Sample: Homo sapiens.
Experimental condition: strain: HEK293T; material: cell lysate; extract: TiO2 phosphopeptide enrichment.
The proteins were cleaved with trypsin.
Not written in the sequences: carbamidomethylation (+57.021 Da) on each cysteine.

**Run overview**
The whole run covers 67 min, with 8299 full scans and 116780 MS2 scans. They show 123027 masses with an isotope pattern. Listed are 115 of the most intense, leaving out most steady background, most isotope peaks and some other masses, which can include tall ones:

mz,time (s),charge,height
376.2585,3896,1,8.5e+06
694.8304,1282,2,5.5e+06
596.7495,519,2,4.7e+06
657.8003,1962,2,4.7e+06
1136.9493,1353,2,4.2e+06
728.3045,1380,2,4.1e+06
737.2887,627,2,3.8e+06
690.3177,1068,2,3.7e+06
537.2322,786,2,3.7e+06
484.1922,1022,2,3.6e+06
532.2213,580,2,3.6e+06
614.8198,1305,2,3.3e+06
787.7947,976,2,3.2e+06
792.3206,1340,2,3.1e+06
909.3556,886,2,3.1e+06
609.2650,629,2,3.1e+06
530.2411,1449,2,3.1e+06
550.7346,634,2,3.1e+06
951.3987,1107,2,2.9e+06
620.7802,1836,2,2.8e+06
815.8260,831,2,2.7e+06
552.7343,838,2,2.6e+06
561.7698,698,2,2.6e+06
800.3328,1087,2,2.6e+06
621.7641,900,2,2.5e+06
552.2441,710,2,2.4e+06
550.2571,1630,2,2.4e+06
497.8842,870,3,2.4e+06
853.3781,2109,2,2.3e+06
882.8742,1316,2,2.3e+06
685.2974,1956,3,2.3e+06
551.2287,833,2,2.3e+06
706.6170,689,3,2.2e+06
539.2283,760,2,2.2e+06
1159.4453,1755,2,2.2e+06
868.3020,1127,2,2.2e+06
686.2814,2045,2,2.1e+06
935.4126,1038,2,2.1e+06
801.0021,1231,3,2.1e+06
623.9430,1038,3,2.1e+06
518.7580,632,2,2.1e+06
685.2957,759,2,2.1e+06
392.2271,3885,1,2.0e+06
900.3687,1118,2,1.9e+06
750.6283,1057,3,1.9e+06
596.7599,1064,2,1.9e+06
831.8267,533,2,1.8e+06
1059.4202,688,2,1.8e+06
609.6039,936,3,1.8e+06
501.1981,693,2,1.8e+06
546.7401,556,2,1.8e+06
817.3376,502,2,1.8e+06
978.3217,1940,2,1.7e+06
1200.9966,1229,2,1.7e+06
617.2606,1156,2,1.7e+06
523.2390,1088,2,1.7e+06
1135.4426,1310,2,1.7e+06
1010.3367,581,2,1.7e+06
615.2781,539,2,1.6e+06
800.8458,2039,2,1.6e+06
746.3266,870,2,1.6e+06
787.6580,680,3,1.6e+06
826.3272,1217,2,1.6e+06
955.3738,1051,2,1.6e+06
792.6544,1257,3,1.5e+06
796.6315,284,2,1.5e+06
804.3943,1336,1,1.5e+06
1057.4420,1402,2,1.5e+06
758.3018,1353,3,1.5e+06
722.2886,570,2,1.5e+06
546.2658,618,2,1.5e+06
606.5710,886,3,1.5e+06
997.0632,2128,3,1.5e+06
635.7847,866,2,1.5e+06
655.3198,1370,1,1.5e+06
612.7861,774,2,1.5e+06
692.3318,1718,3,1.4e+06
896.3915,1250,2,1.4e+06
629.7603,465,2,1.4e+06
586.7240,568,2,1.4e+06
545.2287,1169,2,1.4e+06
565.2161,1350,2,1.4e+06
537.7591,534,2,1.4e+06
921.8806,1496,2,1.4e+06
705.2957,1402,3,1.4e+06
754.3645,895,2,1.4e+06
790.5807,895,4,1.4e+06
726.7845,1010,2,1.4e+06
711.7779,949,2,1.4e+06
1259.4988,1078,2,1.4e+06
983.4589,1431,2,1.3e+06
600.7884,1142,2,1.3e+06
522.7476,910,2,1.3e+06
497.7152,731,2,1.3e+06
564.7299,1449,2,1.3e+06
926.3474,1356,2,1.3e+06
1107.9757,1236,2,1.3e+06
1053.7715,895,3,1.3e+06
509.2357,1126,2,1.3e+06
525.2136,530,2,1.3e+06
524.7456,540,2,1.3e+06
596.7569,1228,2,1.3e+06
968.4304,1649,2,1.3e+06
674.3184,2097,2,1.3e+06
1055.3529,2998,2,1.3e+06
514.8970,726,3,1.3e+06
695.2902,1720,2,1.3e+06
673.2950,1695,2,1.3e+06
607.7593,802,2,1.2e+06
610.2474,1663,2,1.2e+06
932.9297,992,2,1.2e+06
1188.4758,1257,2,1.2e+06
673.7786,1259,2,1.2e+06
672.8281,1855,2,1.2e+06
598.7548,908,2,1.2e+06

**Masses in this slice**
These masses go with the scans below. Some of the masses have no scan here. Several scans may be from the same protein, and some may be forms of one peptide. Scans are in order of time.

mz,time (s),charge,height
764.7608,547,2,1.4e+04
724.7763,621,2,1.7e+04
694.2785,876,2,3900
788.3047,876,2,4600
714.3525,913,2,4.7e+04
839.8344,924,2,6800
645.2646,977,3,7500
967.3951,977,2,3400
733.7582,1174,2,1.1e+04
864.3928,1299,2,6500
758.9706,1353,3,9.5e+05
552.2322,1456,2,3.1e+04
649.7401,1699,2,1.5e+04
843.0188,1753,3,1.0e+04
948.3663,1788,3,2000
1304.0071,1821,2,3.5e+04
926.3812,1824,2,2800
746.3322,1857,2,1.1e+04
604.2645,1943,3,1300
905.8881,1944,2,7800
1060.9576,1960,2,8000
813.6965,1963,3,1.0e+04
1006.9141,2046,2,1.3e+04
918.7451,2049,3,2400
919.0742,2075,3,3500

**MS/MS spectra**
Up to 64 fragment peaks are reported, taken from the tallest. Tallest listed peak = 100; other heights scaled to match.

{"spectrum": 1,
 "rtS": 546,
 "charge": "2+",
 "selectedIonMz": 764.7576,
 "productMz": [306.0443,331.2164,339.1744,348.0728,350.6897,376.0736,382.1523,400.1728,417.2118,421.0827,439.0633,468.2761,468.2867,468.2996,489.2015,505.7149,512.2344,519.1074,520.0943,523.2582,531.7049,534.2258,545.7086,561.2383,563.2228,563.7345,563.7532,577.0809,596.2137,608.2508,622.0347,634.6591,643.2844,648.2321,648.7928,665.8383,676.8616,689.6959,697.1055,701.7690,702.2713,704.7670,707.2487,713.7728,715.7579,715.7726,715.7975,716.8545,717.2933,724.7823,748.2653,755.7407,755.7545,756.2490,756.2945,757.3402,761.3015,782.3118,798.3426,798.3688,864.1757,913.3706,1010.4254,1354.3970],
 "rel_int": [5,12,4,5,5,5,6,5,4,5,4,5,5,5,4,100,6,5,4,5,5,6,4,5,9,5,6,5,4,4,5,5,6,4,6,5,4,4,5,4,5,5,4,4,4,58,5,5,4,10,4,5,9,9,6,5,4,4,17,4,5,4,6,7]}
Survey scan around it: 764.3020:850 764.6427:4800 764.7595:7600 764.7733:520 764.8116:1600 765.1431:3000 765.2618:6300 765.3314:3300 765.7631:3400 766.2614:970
Fragment assignments: y7++ at 505.7149; parent-H3PO4++ at 715.7726; y5 at 798.3426; y2 at 331.2164; y8++ at 563.2228; parent-NH3++ at 756.2490; parent-H2O++ at 755.7545; b9 at 1354.3970; y7 at 1010.4254; y3 at 468.2761; a2 at 376.0736; y6 at 913.3706
Sequence: Y[+79.9663]CDPDSY[+79.9663]HRR - favoured; alternatively Y[+79.9663]CDPDS[+79.9663]YHRR - outside chance
The peaks do not settle the modification site.

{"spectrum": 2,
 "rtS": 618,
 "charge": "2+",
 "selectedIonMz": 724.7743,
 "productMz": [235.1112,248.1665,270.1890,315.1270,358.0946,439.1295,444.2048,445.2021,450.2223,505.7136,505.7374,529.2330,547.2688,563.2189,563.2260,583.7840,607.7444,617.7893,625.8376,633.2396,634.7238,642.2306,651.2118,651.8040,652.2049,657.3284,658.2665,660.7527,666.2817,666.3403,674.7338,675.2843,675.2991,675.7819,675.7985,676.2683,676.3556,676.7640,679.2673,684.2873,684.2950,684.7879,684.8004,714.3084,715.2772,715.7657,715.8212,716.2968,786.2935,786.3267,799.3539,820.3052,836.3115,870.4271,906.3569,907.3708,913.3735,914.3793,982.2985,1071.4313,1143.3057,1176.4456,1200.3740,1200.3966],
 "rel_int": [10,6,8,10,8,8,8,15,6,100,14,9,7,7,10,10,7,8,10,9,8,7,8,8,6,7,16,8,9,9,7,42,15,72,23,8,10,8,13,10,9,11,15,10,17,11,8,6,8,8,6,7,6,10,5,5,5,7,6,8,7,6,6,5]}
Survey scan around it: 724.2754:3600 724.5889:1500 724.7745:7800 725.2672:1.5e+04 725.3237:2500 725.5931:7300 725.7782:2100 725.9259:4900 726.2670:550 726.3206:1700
Fragment assignments: y7++ at 505.7136; parent-H3PO4++ at 675.7819; parent-H2O++ at 715.7657; y8++ at 563.2260; b3 at 439.1295; b5 at 651.2118; y9-NH3++ at 634.7238; internal PDSY[+79.9663]HR at 836.3115; y6 at 913.3735
Sequence: YCDPDSY[+79.9663]HRR - favoured; alternatively YCDPDS[+79.9663]YHRR - outside chance
The peaks do not settle the modification site.

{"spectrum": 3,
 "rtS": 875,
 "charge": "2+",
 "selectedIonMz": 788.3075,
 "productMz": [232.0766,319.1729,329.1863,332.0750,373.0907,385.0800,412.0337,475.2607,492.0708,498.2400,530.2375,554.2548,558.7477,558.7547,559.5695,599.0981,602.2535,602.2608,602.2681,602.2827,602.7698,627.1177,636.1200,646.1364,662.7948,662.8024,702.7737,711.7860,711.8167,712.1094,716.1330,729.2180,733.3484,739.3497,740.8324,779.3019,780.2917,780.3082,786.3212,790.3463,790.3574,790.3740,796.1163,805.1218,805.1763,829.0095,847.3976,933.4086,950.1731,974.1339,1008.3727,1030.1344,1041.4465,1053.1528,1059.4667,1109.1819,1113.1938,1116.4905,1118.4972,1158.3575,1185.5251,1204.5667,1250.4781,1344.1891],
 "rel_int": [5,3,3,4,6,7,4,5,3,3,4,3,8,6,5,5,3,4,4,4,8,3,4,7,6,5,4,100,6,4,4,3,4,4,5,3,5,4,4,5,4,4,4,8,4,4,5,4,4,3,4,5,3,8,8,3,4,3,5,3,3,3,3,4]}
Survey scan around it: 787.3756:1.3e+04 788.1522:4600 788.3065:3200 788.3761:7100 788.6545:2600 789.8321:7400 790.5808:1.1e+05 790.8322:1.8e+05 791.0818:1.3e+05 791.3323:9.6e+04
Fragment assignments: y11 at 1059.4667; y12++ at 558.7477; y5 at 475.2607; y9 at 847.3976; y8 at 790.3740; y7 at 733.3484; y13++ at 602.2681; y11++ at 530.2375; b11 at 1158.3575; y3 at 319.1729; y13-H2O at 1185.5251; y11-H2O at 1041.4465; b6 at 729.2180; parent-H2O++ at 779.3019; y12 at 1116.4905
Sequence: Y[+79.9663]ESGPDGGEEGVSGR - uncertain; alternatively YES[+79.9663]GPDGGEEGVSGR - outside chance
The peaks do not settle the modification site.

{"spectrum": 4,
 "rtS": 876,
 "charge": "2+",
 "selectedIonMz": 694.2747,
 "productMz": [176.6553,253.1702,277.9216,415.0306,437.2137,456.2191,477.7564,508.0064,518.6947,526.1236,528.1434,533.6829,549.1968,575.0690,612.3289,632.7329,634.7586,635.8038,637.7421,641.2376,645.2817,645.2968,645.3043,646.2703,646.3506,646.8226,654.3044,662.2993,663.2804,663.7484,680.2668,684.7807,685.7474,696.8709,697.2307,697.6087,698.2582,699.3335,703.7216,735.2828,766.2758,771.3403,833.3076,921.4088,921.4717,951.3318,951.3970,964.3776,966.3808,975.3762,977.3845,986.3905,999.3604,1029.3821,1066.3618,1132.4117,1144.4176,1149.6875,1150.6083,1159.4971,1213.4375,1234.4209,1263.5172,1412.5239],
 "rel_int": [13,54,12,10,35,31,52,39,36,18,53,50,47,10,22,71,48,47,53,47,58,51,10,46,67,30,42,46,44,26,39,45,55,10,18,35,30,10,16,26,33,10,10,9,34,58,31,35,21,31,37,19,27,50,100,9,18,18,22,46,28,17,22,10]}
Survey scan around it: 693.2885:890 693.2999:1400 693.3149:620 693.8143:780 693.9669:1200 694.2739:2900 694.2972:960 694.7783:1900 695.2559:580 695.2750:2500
Fragment assignments: b8 at 1066.3618; parent-H3PO4++ at 645.2817; b7 at 951.3318; y7 at 1029.3821; b8++ at 533.6829; y3 at 437.2137; b4 at 456.2191; b9 at 1213.4375; y8 at 1144.4176
Sequence: SRDPHY[+79.9663]DDFR - secure

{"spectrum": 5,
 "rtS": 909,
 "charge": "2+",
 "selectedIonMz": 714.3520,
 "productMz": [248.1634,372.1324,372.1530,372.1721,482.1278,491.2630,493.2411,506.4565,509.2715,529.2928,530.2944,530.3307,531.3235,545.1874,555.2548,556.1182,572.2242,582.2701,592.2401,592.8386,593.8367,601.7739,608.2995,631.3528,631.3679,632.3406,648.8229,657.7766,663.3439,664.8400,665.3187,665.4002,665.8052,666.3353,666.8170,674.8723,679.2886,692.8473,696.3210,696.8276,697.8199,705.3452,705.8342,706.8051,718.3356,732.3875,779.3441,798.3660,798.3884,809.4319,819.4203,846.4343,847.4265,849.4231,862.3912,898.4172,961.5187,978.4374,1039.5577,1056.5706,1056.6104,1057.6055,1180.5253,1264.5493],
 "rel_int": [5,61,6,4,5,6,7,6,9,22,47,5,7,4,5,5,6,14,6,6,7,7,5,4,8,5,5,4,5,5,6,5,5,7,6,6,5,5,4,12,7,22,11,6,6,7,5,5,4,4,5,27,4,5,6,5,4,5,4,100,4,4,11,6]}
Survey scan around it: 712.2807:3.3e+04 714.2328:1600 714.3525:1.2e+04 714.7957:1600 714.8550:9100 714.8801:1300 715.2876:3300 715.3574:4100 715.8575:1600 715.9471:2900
Fragment assignments: y10 at 1056.5706; b2 at 372.1324; y5 at 530.2944; y8 at 846.4343; parent-H2O++ at 705.3452; b4 at 582.2701; b10 at 1180.5253; parent-NH3++ at 705.8342; y7 at 732.3875; y11++ at 592.8386; b11-NH3 at 1264.5493; b8-NH3 at 978.4374; b6-H2O at 779.3441; b9++ at 555.2548; b5-NH3 at 679.2886; b7 at 898.4172; y2 at 248.1634; y6 at 631.3528; b5 at 696.3210; y10-NH3 at 1039.5577
Sequence: Y[+79.9663]KPLNTTPNATK - secure

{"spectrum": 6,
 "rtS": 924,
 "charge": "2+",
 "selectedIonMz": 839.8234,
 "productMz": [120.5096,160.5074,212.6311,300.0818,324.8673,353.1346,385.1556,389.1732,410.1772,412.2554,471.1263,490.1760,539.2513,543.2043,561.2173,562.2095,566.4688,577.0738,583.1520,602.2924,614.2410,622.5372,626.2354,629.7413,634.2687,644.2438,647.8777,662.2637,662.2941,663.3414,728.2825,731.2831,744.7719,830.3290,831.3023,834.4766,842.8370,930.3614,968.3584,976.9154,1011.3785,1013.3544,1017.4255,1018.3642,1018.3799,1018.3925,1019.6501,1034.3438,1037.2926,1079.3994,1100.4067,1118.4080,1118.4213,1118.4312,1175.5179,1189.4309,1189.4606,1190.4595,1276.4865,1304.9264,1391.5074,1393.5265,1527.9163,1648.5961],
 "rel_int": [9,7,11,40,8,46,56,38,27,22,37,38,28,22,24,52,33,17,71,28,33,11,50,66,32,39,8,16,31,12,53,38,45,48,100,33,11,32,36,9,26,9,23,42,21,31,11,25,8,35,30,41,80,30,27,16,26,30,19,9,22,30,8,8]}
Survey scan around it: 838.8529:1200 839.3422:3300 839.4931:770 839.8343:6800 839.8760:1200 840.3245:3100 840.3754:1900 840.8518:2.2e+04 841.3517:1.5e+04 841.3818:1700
Fragment assignments: parent-NH3++ at 831.3023; y9 at 1118.4213; y11-H2O++ at 629.7413; y13-H2O++ at 744.7719; b7-H2O at 644.2438; b8-H2O at 731.2831; b5 at 490.1760; a7 at 634.2687; y9-H2O at 1100.4067; y10 13C at 1190.4595; y10 at 1189.4606; b6 at 561.2173; b6-H2O at 543.2043; y12 at 1391.5074; y4 at 412.2554; y11 at 1276.4865; b7 at 662.2637
Sequence: TADDSATSDY[+79.9663]CPAPK - probable

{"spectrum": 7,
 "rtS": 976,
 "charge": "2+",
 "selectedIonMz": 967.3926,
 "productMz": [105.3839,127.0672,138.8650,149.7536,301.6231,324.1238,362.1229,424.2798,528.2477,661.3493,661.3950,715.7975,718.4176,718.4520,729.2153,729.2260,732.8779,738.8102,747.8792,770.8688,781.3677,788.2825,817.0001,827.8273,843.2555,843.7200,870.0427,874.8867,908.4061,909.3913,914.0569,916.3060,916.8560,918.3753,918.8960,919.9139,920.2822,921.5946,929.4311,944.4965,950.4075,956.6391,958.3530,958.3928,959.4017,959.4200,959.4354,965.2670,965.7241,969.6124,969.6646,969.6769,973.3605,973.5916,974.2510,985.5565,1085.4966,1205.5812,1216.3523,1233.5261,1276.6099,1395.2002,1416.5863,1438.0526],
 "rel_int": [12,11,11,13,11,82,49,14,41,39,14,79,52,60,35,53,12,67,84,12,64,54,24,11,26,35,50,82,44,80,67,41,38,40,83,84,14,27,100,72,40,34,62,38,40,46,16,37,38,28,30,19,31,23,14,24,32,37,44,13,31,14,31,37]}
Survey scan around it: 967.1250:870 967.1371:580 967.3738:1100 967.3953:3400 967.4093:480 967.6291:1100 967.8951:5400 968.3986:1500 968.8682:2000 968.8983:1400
Fragment assignments: y9-H2O at 944.4965; y16++ at 781.3677; y7 at 718.4176; b11 at 1216.3523; parent-H2O++ at 958.3928; y12 at 1205.5812; b6 at 729.2153; b8 at 843.2555; y6 at 661.3950
Sequence: Y[+79.9663]ESGPDGGEEDGTGSLKR - probable

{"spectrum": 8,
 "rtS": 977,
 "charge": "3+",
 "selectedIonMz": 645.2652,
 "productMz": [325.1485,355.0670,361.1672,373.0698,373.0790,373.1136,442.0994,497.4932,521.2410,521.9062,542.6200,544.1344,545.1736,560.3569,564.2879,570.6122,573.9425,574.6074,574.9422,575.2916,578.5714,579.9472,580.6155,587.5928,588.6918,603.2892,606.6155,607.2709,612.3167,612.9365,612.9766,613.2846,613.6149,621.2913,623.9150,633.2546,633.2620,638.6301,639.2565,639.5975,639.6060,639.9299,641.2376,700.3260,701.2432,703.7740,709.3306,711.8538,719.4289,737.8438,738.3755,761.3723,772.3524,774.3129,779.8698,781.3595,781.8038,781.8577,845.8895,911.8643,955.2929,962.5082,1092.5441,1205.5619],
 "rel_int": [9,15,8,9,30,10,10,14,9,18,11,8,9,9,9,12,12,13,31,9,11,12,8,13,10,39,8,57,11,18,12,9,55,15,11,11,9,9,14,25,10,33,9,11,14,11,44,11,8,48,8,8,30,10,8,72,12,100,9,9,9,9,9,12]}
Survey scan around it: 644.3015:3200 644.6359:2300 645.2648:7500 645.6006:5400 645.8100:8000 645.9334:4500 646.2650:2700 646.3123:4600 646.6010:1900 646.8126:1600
Fragment assignments: y16++ 13C at 781.8577; y16++ at 781.3595; y15++ at 737.8438; y14++ at 709.3306; y12++ at 603.2892; parent-NH3+++ 13C at 639.9299; y16-H2O++ at 772.3524; b2 at 373.0790; parent-NH3+++ at 639.5975; b2-H2O at 355.0670; parent-H2O+++ at 639.2565; y12 at 1205.5619; y14-H2O++ at 700.3260; b3-H2O at 442.0994; y17++ at 845.8895; y16+++ at 521.2410; y5 at 560.3569; y9 at 962.5082
Sequence: Y[+79.9663]ESGPDGGEEDGTGSLKR - probable

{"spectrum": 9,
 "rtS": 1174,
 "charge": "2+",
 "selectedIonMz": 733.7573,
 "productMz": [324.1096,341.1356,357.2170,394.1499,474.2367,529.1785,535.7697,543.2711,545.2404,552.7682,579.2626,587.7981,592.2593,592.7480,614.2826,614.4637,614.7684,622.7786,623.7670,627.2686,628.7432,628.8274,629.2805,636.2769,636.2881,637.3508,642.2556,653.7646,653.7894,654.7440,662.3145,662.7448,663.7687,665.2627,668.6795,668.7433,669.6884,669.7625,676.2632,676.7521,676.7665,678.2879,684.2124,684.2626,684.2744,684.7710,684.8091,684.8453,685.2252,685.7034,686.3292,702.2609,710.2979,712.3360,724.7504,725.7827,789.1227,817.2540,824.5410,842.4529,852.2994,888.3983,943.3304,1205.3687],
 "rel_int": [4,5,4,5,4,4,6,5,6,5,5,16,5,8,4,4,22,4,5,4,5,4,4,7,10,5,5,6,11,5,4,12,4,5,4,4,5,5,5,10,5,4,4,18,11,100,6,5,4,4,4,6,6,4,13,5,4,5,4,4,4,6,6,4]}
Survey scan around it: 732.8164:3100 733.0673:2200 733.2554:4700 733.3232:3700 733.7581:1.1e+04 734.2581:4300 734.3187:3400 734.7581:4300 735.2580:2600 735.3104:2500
Fragment assignments: parent-H3PO4++ at 684.7710; parent-H2O++ at 724.7504; y7 at 888.3983; y5 at 686.3292; b9 at 1205.3687
Sequence: T[+79.9663]MS[+79.9663]VSDFNYSR - uncertain; alternatively TMS[+79.9663]VS[+79.9663]DFNYSR - outside chance; alternatively T[+79.9663]MSVS[+79.9663]DFNYSR - outside chance
The peaks do not settle the modification site.

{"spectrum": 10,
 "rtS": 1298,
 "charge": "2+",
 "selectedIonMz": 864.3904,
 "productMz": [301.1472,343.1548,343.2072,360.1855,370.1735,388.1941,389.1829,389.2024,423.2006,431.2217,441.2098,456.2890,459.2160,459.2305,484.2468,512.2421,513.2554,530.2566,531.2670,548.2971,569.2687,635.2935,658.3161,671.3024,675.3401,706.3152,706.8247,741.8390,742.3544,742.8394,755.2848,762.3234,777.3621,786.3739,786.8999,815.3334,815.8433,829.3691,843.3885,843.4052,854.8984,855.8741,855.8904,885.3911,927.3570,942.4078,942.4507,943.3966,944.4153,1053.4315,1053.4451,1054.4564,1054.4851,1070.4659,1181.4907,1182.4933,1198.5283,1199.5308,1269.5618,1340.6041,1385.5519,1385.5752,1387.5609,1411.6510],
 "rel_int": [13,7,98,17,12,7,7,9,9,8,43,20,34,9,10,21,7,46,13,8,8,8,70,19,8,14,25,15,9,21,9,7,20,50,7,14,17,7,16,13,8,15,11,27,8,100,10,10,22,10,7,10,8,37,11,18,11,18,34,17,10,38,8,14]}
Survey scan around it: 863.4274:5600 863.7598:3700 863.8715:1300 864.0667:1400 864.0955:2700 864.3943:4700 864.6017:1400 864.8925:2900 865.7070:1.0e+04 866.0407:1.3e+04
Fragment assignments: y8 at 942.4078; y3 at 343.2072; b8 at 658.3161; b9 at 786.3739; b7 at 530.2566; b6-H2O at 441.2098; b14 at 1385.5752; y9 at 1070.4659; b6 at 459.2160; y11 at 1269.5618; y7 at 885.3911; b7-H2O at 512.2421; y4 at 456.2890; y15++ at 777.3621; y12 at 1340.6041; b10 at 843.3885; parent-NH3++ at 855.8741; y14++ at 741.8390; y13++ at 706.3152; y13 at 1411.6510; b5-H2O at 370.1735; y10-NH3 at 1181.4907; y10 at 1198.5283; a6 at 431.2217; y11++ at 635.2935; y9-NH3 at 1053.4451
Sequence: SSAAAAAQQGGY[+79.9663]EIPAR - secure

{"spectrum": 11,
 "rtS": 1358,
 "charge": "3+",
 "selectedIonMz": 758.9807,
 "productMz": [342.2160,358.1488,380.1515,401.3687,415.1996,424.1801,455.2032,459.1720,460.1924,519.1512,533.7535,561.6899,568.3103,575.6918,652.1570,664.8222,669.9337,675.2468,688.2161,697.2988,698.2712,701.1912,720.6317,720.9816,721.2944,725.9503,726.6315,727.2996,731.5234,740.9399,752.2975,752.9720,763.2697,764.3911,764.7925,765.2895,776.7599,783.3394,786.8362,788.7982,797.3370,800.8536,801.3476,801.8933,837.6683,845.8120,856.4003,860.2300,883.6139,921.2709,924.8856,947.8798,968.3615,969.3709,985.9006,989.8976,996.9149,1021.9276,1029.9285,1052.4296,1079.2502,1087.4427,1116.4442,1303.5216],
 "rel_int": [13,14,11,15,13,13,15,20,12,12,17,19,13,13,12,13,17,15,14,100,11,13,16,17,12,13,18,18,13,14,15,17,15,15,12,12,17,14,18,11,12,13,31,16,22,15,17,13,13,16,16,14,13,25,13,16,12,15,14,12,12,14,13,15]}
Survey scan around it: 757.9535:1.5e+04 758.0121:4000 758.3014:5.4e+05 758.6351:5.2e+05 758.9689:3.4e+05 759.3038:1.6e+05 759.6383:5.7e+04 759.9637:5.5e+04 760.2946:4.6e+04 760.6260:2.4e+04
Fragment assignments: y7++ at 459.1720; parent-H2O+++ at 752.9720; y15-NH3++ at 856.4003; y18+++ at 720.6317; y11 at 1303.5216; b5 at 675.2468; y5++ at 358.1488; y17++ at 1029.9285; y14++ at 800.8536; b10 at 1116.4442; y5-NH3 at 698.2712
Sequence: DTY[+79.9663]SKPSISGIESDDHCQR - favoured; alternatively DTYS[+79.9663]KPSISGIESDDHCQR - outside chance
The peaks do not settle the modification site.

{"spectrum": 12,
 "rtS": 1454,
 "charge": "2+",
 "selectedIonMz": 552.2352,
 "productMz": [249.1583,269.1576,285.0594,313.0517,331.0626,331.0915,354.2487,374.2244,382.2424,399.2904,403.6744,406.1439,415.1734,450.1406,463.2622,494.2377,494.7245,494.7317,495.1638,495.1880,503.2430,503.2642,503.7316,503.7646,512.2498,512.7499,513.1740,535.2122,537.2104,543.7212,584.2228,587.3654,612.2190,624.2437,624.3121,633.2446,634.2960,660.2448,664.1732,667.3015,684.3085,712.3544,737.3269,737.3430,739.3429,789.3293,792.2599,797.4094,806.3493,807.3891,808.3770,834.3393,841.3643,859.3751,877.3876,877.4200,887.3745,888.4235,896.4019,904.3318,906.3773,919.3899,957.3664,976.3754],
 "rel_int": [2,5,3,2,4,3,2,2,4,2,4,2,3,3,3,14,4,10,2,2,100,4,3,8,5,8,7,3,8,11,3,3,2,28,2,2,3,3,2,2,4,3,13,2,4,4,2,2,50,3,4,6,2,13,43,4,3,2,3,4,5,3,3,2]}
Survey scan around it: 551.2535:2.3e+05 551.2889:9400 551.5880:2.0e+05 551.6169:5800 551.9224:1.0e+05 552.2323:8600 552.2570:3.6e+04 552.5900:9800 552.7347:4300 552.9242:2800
Fragment assignments: parent-H3PO4++ at 503.2430; y6-H3PO4 at 806.3493; y7-H3PO4 at 877.3876; y4 at 624.2437; y5 at 737.3269; b7-H3PO4 at 859.3751; parent-NH3++ at 543.7212; y3 at 537.2104; b3-H3PO4 at 269.1576; y6 at 904.3318; b4-H3PO4 at 382.2424; y6-H3PO4++ at 403.6744; b7 at 957.3664
Sequence: KAS[+79.9663]ISY[+79.9663]FK - secure

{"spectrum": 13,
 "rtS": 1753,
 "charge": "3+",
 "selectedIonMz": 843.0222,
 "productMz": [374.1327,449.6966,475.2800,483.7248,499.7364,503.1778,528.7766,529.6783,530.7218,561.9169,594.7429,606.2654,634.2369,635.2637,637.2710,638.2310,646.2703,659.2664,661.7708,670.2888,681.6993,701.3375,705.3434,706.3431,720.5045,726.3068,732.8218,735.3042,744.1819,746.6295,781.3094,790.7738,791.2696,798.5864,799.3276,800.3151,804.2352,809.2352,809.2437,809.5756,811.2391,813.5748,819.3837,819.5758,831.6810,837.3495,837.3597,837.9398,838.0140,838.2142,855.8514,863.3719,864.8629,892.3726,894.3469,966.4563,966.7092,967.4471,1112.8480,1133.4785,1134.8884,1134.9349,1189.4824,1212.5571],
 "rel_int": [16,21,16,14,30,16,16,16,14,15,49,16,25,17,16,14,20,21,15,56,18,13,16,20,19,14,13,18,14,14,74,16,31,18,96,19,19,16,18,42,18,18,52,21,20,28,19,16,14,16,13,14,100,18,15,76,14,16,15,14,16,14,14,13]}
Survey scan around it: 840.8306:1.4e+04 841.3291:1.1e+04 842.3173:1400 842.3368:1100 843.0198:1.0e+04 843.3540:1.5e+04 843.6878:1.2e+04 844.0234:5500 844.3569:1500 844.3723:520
Fragment assignments: y14++ at 864.8629; b7 at 799.3276; y8 at 966.4563; b13++ at 781.3094; b6 at 670.2888; y7 at 819.3837; b10++ at 594.7429; parent-NH3+++ at 837.3495; internal PYEED at 634.2369; b11++ at 659.2664; y20+++ at 800.3151; y4 at 475.2800; y6 at 705.3434; y11-NH3++ at 661.7708; y8++ at 483.7248; y12-NH3++ at 726.3068; y19-NH3++ at 1134.9349; b7-H3PO4 at 701.3375; y14-H2O++ at 855.8514
Sequence: KLSS[+79.9663]SSEPYEEDEFNDDQSIK - outside chance; alternatively KLS[+79.9663]SSSEPYEEDEFNDDQSIK - outside chance; alternatively KLSSS[+79.9663]SEPYEEDEFNDDQSIK - outside chance; alternatively KLSSSS[+79.9663]EPYEEDEFNDDQSIK - outside chance
The peaks do not settle the modification site.

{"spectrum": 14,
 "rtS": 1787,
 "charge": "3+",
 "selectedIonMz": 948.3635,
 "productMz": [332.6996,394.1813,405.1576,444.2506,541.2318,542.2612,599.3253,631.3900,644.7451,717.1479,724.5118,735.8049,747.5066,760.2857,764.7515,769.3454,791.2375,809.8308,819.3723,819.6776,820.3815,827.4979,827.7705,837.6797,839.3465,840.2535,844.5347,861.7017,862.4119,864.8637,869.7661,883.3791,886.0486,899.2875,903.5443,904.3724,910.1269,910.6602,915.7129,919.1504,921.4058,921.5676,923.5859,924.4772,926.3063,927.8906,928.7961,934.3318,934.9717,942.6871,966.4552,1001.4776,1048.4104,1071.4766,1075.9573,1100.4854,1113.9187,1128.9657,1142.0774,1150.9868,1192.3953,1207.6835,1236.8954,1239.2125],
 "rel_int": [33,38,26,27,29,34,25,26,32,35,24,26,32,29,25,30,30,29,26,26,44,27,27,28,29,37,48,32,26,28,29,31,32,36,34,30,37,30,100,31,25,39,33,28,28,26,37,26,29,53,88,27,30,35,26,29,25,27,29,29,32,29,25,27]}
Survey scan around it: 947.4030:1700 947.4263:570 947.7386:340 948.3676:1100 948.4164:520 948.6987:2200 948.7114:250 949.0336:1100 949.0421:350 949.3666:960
Fragment assignments: parent-H3PO4+++ at 915.7129; y8 at 966.4552; parent-NH3+++ at 942.6871; y14++ at 864.8637; y7 at 819.3723
Sequence: RKLS[+79.9663]SS[+79.9663]S[+79.9663]EPYEEDEFNDDQSIK - outside chance; alternatively RKLSS[+79.9663]S[+79.9663]S[+79.9663]EPYEEDEFNDDQSIK - outside chance; alternatively RKLS[+79.9663]S[+79.9663]SS[+79.9663]EPYEEDEFNDDQSIK - outside chance; alternatively RKLSSS[+79.9663]S[+79.9663]EPY[+79.9663]EEDEFNDDQSIK - outside chance
The peaks do not settle the modification site.

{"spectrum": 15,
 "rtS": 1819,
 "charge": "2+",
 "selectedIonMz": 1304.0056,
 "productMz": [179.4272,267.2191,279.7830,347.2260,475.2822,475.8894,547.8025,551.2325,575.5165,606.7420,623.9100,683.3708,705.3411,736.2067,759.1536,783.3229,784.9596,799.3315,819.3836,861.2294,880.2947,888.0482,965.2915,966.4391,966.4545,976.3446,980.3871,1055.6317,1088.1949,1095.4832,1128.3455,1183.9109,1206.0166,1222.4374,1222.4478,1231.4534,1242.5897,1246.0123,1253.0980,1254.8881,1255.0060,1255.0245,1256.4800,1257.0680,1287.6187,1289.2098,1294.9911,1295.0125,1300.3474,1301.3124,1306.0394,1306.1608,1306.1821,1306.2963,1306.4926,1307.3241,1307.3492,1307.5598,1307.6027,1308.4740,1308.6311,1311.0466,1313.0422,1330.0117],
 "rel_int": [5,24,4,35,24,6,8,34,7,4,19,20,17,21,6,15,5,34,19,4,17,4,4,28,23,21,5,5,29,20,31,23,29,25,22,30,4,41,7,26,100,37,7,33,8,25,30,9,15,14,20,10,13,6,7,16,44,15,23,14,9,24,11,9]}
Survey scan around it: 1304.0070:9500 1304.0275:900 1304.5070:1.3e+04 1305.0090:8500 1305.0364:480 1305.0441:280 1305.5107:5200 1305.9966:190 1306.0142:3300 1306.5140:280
Fragment assignments: parent-H3PO4++ at 1255.0245; y3 at 347.2260; b7 at 799.3315; y20-NH3++ at 1231.4534; parent-H2O++ at 1294.9911; b20-NH3++ at 1222.4374; y4 at 475.2822; y8 at 966.4545; y9 at 1095.4832; y7 at 819.3836; y6 at 705.3411
Sequence: KLSSSS[+79.9663]EPY[+79.9663]EEDEFNDDQSIK - outside chance; alternatively KLSS[+79.9663]SSEPY[+79.9663]EEDEFNDDQSIK - outside chance; alternatively KLS[+79.9663]SSSEPY[+79.9663]EEDEFNDDQSIK - outside chance; alternatively KLSSS[+79.9663]SEPY[+79.9663]EEDEFNDDQSIK - outside chance
The peaks do not settle the modification site.

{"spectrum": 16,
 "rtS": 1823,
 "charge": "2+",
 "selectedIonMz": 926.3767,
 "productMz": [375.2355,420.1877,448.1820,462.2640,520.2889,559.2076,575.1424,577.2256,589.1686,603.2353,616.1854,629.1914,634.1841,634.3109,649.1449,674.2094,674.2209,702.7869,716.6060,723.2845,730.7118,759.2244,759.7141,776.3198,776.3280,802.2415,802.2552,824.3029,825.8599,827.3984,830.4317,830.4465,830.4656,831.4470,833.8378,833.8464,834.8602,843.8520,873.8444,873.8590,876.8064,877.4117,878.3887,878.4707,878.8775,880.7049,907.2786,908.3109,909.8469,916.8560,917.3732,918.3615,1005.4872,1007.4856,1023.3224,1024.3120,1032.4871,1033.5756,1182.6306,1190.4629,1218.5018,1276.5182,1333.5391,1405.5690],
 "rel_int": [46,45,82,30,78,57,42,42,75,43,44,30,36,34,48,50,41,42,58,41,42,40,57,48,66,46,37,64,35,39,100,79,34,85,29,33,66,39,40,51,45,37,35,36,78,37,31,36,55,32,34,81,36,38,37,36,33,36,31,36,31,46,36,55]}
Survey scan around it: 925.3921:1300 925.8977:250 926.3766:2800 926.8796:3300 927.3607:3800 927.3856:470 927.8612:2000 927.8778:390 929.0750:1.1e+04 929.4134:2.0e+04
Fragment assignments: y8 at 830.4317; b4 at 448.1820; b5-H2O at 559.2076; y13++ at 776.3198; b6-H2O at 802.2415; y3 at 375.2355; a4 at 420.1877; y12++ at 702.7869; b5 at 577.2256; internal NFEY[+79.9663] at 634.1841; y6 at 634.3109; parent-H2O++ at 917.3732; y10 at 1032.4871; b7 at 907.2786; y4 at 462.2640
Sequence: ADNFEY[+79.9663]SDPVDGSISR - secure

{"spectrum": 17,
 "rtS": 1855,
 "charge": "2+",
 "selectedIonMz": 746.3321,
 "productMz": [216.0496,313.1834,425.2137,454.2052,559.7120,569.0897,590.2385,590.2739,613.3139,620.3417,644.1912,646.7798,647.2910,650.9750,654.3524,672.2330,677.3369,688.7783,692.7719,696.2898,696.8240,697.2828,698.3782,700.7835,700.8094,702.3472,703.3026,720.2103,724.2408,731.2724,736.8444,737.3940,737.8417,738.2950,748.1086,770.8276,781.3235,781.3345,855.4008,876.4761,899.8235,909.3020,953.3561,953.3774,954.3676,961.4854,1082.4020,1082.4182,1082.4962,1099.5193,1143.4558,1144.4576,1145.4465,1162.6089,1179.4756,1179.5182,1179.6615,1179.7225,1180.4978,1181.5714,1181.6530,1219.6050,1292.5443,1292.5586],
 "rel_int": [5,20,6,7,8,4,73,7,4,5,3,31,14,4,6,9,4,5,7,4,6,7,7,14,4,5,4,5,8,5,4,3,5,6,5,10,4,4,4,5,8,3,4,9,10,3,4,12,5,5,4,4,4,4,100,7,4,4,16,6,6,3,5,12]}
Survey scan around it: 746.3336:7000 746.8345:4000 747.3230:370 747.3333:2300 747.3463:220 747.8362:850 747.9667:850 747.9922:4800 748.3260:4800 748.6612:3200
Fragment assignments: y9 at 1179.4756; y9++ at 590.2385; y10++ at 646.7798; b3 at 313.1834; y8 at 1082.4182; y10 at 1292.5586; b8 at 954.3676; y7 at 953.3774; y3 at 425.2137; y5 at 781.3235
Sequence: AQIPEGDY[+79.9663]LSYR - secure

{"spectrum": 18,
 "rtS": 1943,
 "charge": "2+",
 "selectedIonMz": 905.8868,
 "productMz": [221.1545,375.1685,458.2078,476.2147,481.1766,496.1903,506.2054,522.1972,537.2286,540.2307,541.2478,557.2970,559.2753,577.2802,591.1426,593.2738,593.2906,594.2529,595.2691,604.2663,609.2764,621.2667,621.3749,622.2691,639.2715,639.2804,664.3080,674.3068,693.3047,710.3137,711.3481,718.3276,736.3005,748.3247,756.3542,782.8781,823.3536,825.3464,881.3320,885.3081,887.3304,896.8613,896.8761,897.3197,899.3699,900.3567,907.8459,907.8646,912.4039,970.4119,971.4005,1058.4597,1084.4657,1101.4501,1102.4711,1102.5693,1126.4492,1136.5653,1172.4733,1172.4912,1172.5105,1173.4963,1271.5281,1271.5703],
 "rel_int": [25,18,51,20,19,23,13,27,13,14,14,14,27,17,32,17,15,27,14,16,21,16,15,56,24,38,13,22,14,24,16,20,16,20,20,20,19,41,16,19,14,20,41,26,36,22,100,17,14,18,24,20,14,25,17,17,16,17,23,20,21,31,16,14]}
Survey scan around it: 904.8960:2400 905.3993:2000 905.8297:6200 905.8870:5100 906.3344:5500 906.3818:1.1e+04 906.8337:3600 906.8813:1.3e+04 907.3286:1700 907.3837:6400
Fragment assignments: parent-H2O++ at 896.8761; y15-NH3++ at 825.3464; b6 at 639.2804; y8 at 899.3699; b5-H2O at 522.1972; y10 at 1101.4501; b7 at 710.3137; y11 at 1172.4912; b8-H2O at 823.3536; y9 at 970.4119; y7 at 736.3005; b6-H2O at 621.2667; b9 at 912.4039; y12 at 1271.5703
Sequence: SGMYTVAMAYCGSGNNK - probable

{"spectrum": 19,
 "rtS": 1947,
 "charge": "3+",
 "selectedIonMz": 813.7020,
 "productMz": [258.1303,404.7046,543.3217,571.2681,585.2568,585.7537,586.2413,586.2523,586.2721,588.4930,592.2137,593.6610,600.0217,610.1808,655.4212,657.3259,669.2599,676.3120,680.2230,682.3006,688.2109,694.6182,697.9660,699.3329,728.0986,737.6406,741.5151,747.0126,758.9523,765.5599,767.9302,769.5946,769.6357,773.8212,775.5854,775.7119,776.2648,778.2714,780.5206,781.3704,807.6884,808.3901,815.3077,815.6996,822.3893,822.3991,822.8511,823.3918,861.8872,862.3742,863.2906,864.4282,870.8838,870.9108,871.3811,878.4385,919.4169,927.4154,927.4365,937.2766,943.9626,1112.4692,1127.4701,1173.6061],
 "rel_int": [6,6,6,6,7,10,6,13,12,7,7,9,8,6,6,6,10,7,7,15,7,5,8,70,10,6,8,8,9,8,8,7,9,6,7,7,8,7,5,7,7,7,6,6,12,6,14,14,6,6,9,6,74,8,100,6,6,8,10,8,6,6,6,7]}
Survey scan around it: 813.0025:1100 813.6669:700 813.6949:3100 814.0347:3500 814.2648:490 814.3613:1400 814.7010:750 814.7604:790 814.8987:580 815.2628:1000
Fragment assignments: y15++ 13C at 871.3811; y15++ at 870.8838; b6 at 699.3329; b6-NH3 at 682.3006; y10++ 13C2 at 586.2523; y10++ 13C at 585.7537; y16++ at 927.4154; y12-H3PO4++ at 676.3120; parent-H2O+++ at 807.6884; y10++ at 585.2568; y7 at 808.3901; y15-NH3++ at 862.3742; y13++ at 773.8212; b5 at 586.2413; y7++ at 404.7046; y16-H3PO4++ at 878.4385
Sequence: AEEQQLPPPLS[+79.9663]PPS[+79.9663]PSTPNHR - favoured

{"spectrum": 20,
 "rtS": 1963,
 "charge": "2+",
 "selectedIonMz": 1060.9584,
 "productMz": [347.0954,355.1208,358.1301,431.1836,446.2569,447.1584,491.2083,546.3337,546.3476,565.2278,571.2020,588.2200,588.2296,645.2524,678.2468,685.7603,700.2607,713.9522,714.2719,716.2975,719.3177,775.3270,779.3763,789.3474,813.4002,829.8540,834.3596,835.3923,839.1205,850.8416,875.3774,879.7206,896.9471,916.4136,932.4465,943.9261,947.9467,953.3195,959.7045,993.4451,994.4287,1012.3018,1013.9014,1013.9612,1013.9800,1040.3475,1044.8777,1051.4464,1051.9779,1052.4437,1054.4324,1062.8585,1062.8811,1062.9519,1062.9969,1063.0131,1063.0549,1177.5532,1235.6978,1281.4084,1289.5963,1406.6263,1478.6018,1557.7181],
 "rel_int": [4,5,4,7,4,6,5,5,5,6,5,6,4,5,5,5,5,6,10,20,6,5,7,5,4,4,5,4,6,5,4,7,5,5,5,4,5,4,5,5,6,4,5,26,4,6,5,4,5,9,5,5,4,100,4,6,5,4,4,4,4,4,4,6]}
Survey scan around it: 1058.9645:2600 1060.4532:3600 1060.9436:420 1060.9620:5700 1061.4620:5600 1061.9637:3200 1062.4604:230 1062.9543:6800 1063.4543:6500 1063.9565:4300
Fragment assignments: y6 at 716.2975; parent-NH3++ at 1052.4437; b5 at 565.2278; y3 at 447.1584; b6-NH3 at 645.2524; y8 at 916.4136; parent-H2O++ at 1051.9779; y18++ at 943.9261
Sequence: SFENSPGDLGNSSLPTAGY[+79.9663]K - favoured; alternatively SFENSPGDLGNSSLPT[+79.9663]AGYK - outside chance
The peaks do not settle the modification site.

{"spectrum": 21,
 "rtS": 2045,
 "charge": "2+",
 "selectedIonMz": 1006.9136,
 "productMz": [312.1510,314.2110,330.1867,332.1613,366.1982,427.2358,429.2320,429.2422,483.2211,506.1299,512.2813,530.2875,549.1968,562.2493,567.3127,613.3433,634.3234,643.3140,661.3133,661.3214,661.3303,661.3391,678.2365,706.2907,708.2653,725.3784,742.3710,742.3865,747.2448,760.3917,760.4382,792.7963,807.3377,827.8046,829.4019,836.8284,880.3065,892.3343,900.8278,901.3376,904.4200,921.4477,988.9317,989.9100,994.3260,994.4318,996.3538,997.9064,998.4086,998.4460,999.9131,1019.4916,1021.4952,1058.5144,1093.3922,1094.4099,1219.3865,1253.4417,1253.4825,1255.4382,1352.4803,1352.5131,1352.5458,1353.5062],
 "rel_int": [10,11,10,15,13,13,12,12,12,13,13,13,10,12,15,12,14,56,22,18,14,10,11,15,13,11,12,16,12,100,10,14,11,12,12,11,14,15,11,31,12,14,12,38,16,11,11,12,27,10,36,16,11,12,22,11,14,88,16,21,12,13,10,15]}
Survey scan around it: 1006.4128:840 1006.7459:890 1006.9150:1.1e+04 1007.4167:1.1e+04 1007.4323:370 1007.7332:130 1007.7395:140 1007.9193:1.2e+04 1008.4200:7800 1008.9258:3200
Fragment assignments: b7 at 760.3917; y9 at 1253.4417; b6-H2O at 643.3140; parent-NH3++ at 998.4086; y8 at 1093.3922; b6 at 661.3214; y7 at 994.3260; b9 at 1019.4916; b7-H2O at 742.3865; y10 13C at 1353.5062; internal TMV at 332.1613; y14-NH3++ at 892.3343; y12++ at 792.7963; y10 at 1352.5131; b5-H2O at 512.2813; b5 at 530.2875; parent-H2O++ at 997.9064; y13-NH3++ at 827.8046; b4 at 429.2320; y5-H2O at 747.2448; a3 at 314.2110; y4 at 678.2365; y14++ at 900.8278; y3 at 549.1968
Sequence: VLESTMVCVDNSEY[+79.9663]MR - secure

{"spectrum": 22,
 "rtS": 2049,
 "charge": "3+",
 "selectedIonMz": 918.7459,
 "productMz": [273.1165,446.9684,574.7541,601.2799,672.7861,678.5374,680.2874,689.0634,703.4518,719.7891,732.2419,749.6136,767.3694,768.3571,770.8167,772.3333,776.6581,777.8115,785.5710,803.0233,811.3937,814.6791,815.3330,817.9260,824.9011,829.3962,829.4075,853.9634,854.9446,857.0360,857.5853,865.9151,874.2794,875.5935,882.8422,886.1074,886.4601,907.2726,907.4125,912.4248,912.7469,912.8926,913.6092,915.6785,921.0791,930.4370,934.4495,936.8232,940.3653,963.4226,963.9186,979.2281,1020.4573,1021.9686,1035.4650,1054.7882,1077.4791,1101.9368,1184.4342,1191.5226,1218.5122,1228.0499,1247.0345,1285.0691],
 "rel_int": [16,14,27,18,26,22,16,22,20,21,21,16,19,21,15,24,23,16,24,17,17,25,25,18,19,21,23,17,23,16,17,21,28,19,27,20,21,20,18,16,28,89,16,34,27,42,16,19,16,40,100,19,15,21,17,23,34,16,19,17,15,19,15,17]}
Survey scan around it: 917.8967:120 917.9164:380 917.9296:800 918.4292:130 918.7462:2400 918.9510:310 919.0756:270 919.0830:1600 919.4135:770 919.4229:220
Fragment assignments: y18++ at 912.8926; b9 at 930.4370; y19++ at 963.4226; y21++ at 1077.4791; parent-H2O+++ at 912.7469; y15++ at 772.3333; b8 at 829.3962; b6 at 601.2799; b8-H2O at 811.3937; y23++ at 1191.5226; b9-H2O at 912.4248
Sequence: SVDALDDLTPPSTAESGSRS[+79.9663]PTSNGGR - outside chance; alternatively SVDALDDLTPPSTAESGSRSPTS[+79.9663]NGGR - outside chance; alternatively SVDALDDLTPPSTAESGS[+79.9663]RSPTSNGGR - outside chance; alternatively SVDALDDLTPPSTAESGSRSPT[+79.9663]SNGGR - outside chance
The peaks do not settle the modification site.

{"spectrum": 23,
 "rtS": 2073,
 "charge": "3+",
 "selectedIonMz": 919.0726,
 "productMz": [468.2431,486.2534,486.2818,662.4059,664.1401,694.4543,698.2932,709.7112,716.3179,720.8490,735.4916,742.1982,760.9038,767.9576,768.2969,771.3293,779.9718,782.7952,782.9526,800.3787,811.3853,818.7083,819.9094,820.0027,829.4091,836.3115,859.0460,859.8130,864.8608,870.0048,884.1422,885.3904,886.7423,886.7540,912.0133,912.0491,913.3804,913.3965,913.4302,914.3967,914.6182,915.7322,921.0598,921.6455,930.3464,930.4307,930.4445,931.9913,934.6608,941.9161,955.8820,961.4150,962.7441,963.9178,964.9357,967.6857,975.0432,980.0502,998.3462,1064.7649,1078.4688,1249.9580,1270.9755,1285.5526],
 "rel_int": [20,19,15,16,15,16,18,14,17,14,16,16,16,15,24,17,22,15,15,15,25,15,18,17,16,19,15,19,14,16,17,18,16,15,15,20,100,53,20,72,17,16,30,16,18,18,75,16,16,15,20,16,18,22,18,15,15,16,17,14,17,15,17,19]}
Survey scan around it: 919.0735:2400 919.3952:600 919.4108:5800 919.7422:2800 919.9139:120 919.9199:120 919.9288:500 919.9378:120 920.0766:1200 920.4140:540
Fragment assignments: b9 at 930.4445; y18++ at 913.3965; b8-H2O at 811.3853; y19++ at 963.9178; b5-H2O at 468.2431; b5 at 486.2534; b7-H2O at 698.2932; b7 at 716.3179; b8 at 829.4091; y17++ at 864.8608
Sequence: SVDALDDLTPPSTAESGSRSPT[+79.9663]SN[+0.9840]GGR - uncertain

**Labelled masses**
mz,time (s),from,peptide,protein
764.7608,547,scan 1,Y[+79.9663]CDPDSY[+79.9663]HRR (site uncertain),U2AF2
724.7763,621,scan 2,YCDPDSY[+79.9663]HRR (site uncertain),U2AF2
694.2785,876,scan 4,SRDPHY[+79.9663]DDFR,LSR
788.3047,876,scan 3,Y[+79.9663]ESGPDGGEEGVSGR (site uncertain),a variant or close relative of KLC1
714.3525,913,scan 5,Y[+79.9663]KPLNTTPNATK,PPP1R10
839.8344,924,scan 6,TADDSATSDY[+79.9663]CPAPK,DNMT3B
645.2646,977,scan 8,Y[+79.9663]ESGPDGGEEDGTGSLKR,KLC1
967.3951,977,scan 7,Y[+79.9663]ESGPDGGEEDGTGSLKR,KLC1
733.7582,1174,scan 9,T[+79.9663]MS[+79.9663]VSDFNYSR (site uncertain),ERBIN
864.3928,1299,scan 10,SSAAAAAQQGGY[+79.9663]EIPAR,KLC1 (or a close relative)
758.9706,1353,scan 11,DTY[+79.9663]SKPSISGIESDDHCQR (site uncertain),CEP290
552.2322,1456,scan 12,KAS[+79.9663]ISY[+79.9663]FK,SMARCAD1
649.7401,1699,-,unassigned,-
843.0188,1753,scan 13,KLSS[+79.9663]SSEPYEEDEFNDDQSIK (site uncertain),SMARCAD1
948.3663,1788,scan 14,RKLS[+79.9663]SS[+79.9663]S[+79.9663]EPYEEDEFNDDQSIK (only a guess),"SMARCAD1, if the peptide is right"
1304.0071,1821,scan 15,KLSSSS[+79.9663]EPY[+79.9663]EEDEFNDDQSIK (only a guess),"SMARCAD1, if the peptide is right"
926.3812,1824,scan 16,ADNFEY[+79.9663]SDPVDGSISR,PGM1
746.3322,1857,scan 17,AQIPEGDY[+79.9663]LSYR,ERBIN
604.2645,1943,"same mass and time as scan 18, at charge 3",SGMYTVAMAYCGSGNNK,PSMD1
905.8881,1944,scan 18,SGMYTVAMAYCGSGNNK,PSMD1
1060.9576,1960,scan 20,SFENSPGDLGNSSLPTAGY[+79.9663]K (site uncertain),MLLT10
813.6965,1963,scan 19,AEEQQLPPPLS[+79.9663]PPS[+79.9663]PSTPNHR (uncertain),"MPRIP, if the peptide is right"
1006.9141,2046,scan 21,VLESTMVCVDNSEY[+79.9663]MR,PSMD4
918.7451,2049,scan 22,SVDALDDLTPPSTAESGSRS[+79.9663]PTSNGGR (only a guess),"LSR, if the peptide is right"
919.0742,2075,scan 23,SVDALDDLTPPSTAESGSRSPT[+79.9663]SN[+0.9840]GGR (only a guess),"LSR, if the peptide is right"

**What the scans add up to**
- Scans 3, 7, 8 and 10: 3 peptides of Isoform N of Kinesin light chain 1 (KLC1, Q07866-6) or of its close relatives.
- Scans 9 and 17: 2 peptides of Erbin (ERBIN, Q96RT1). These scans cover residues 1097-1108 and 1156-1166 of its 1412 residues.
- Scans 12 and 13: 2 peptides of SWI/SNF-related matrix-associated actin-dependent regulator of chromatin subfamily A containing DEAD/H box 1 (SMARCAD1, Q9H4L7). These scans cover residues 77-84 and 209-229 of its 1026 residues. Scans 14 and 15 may belong here too.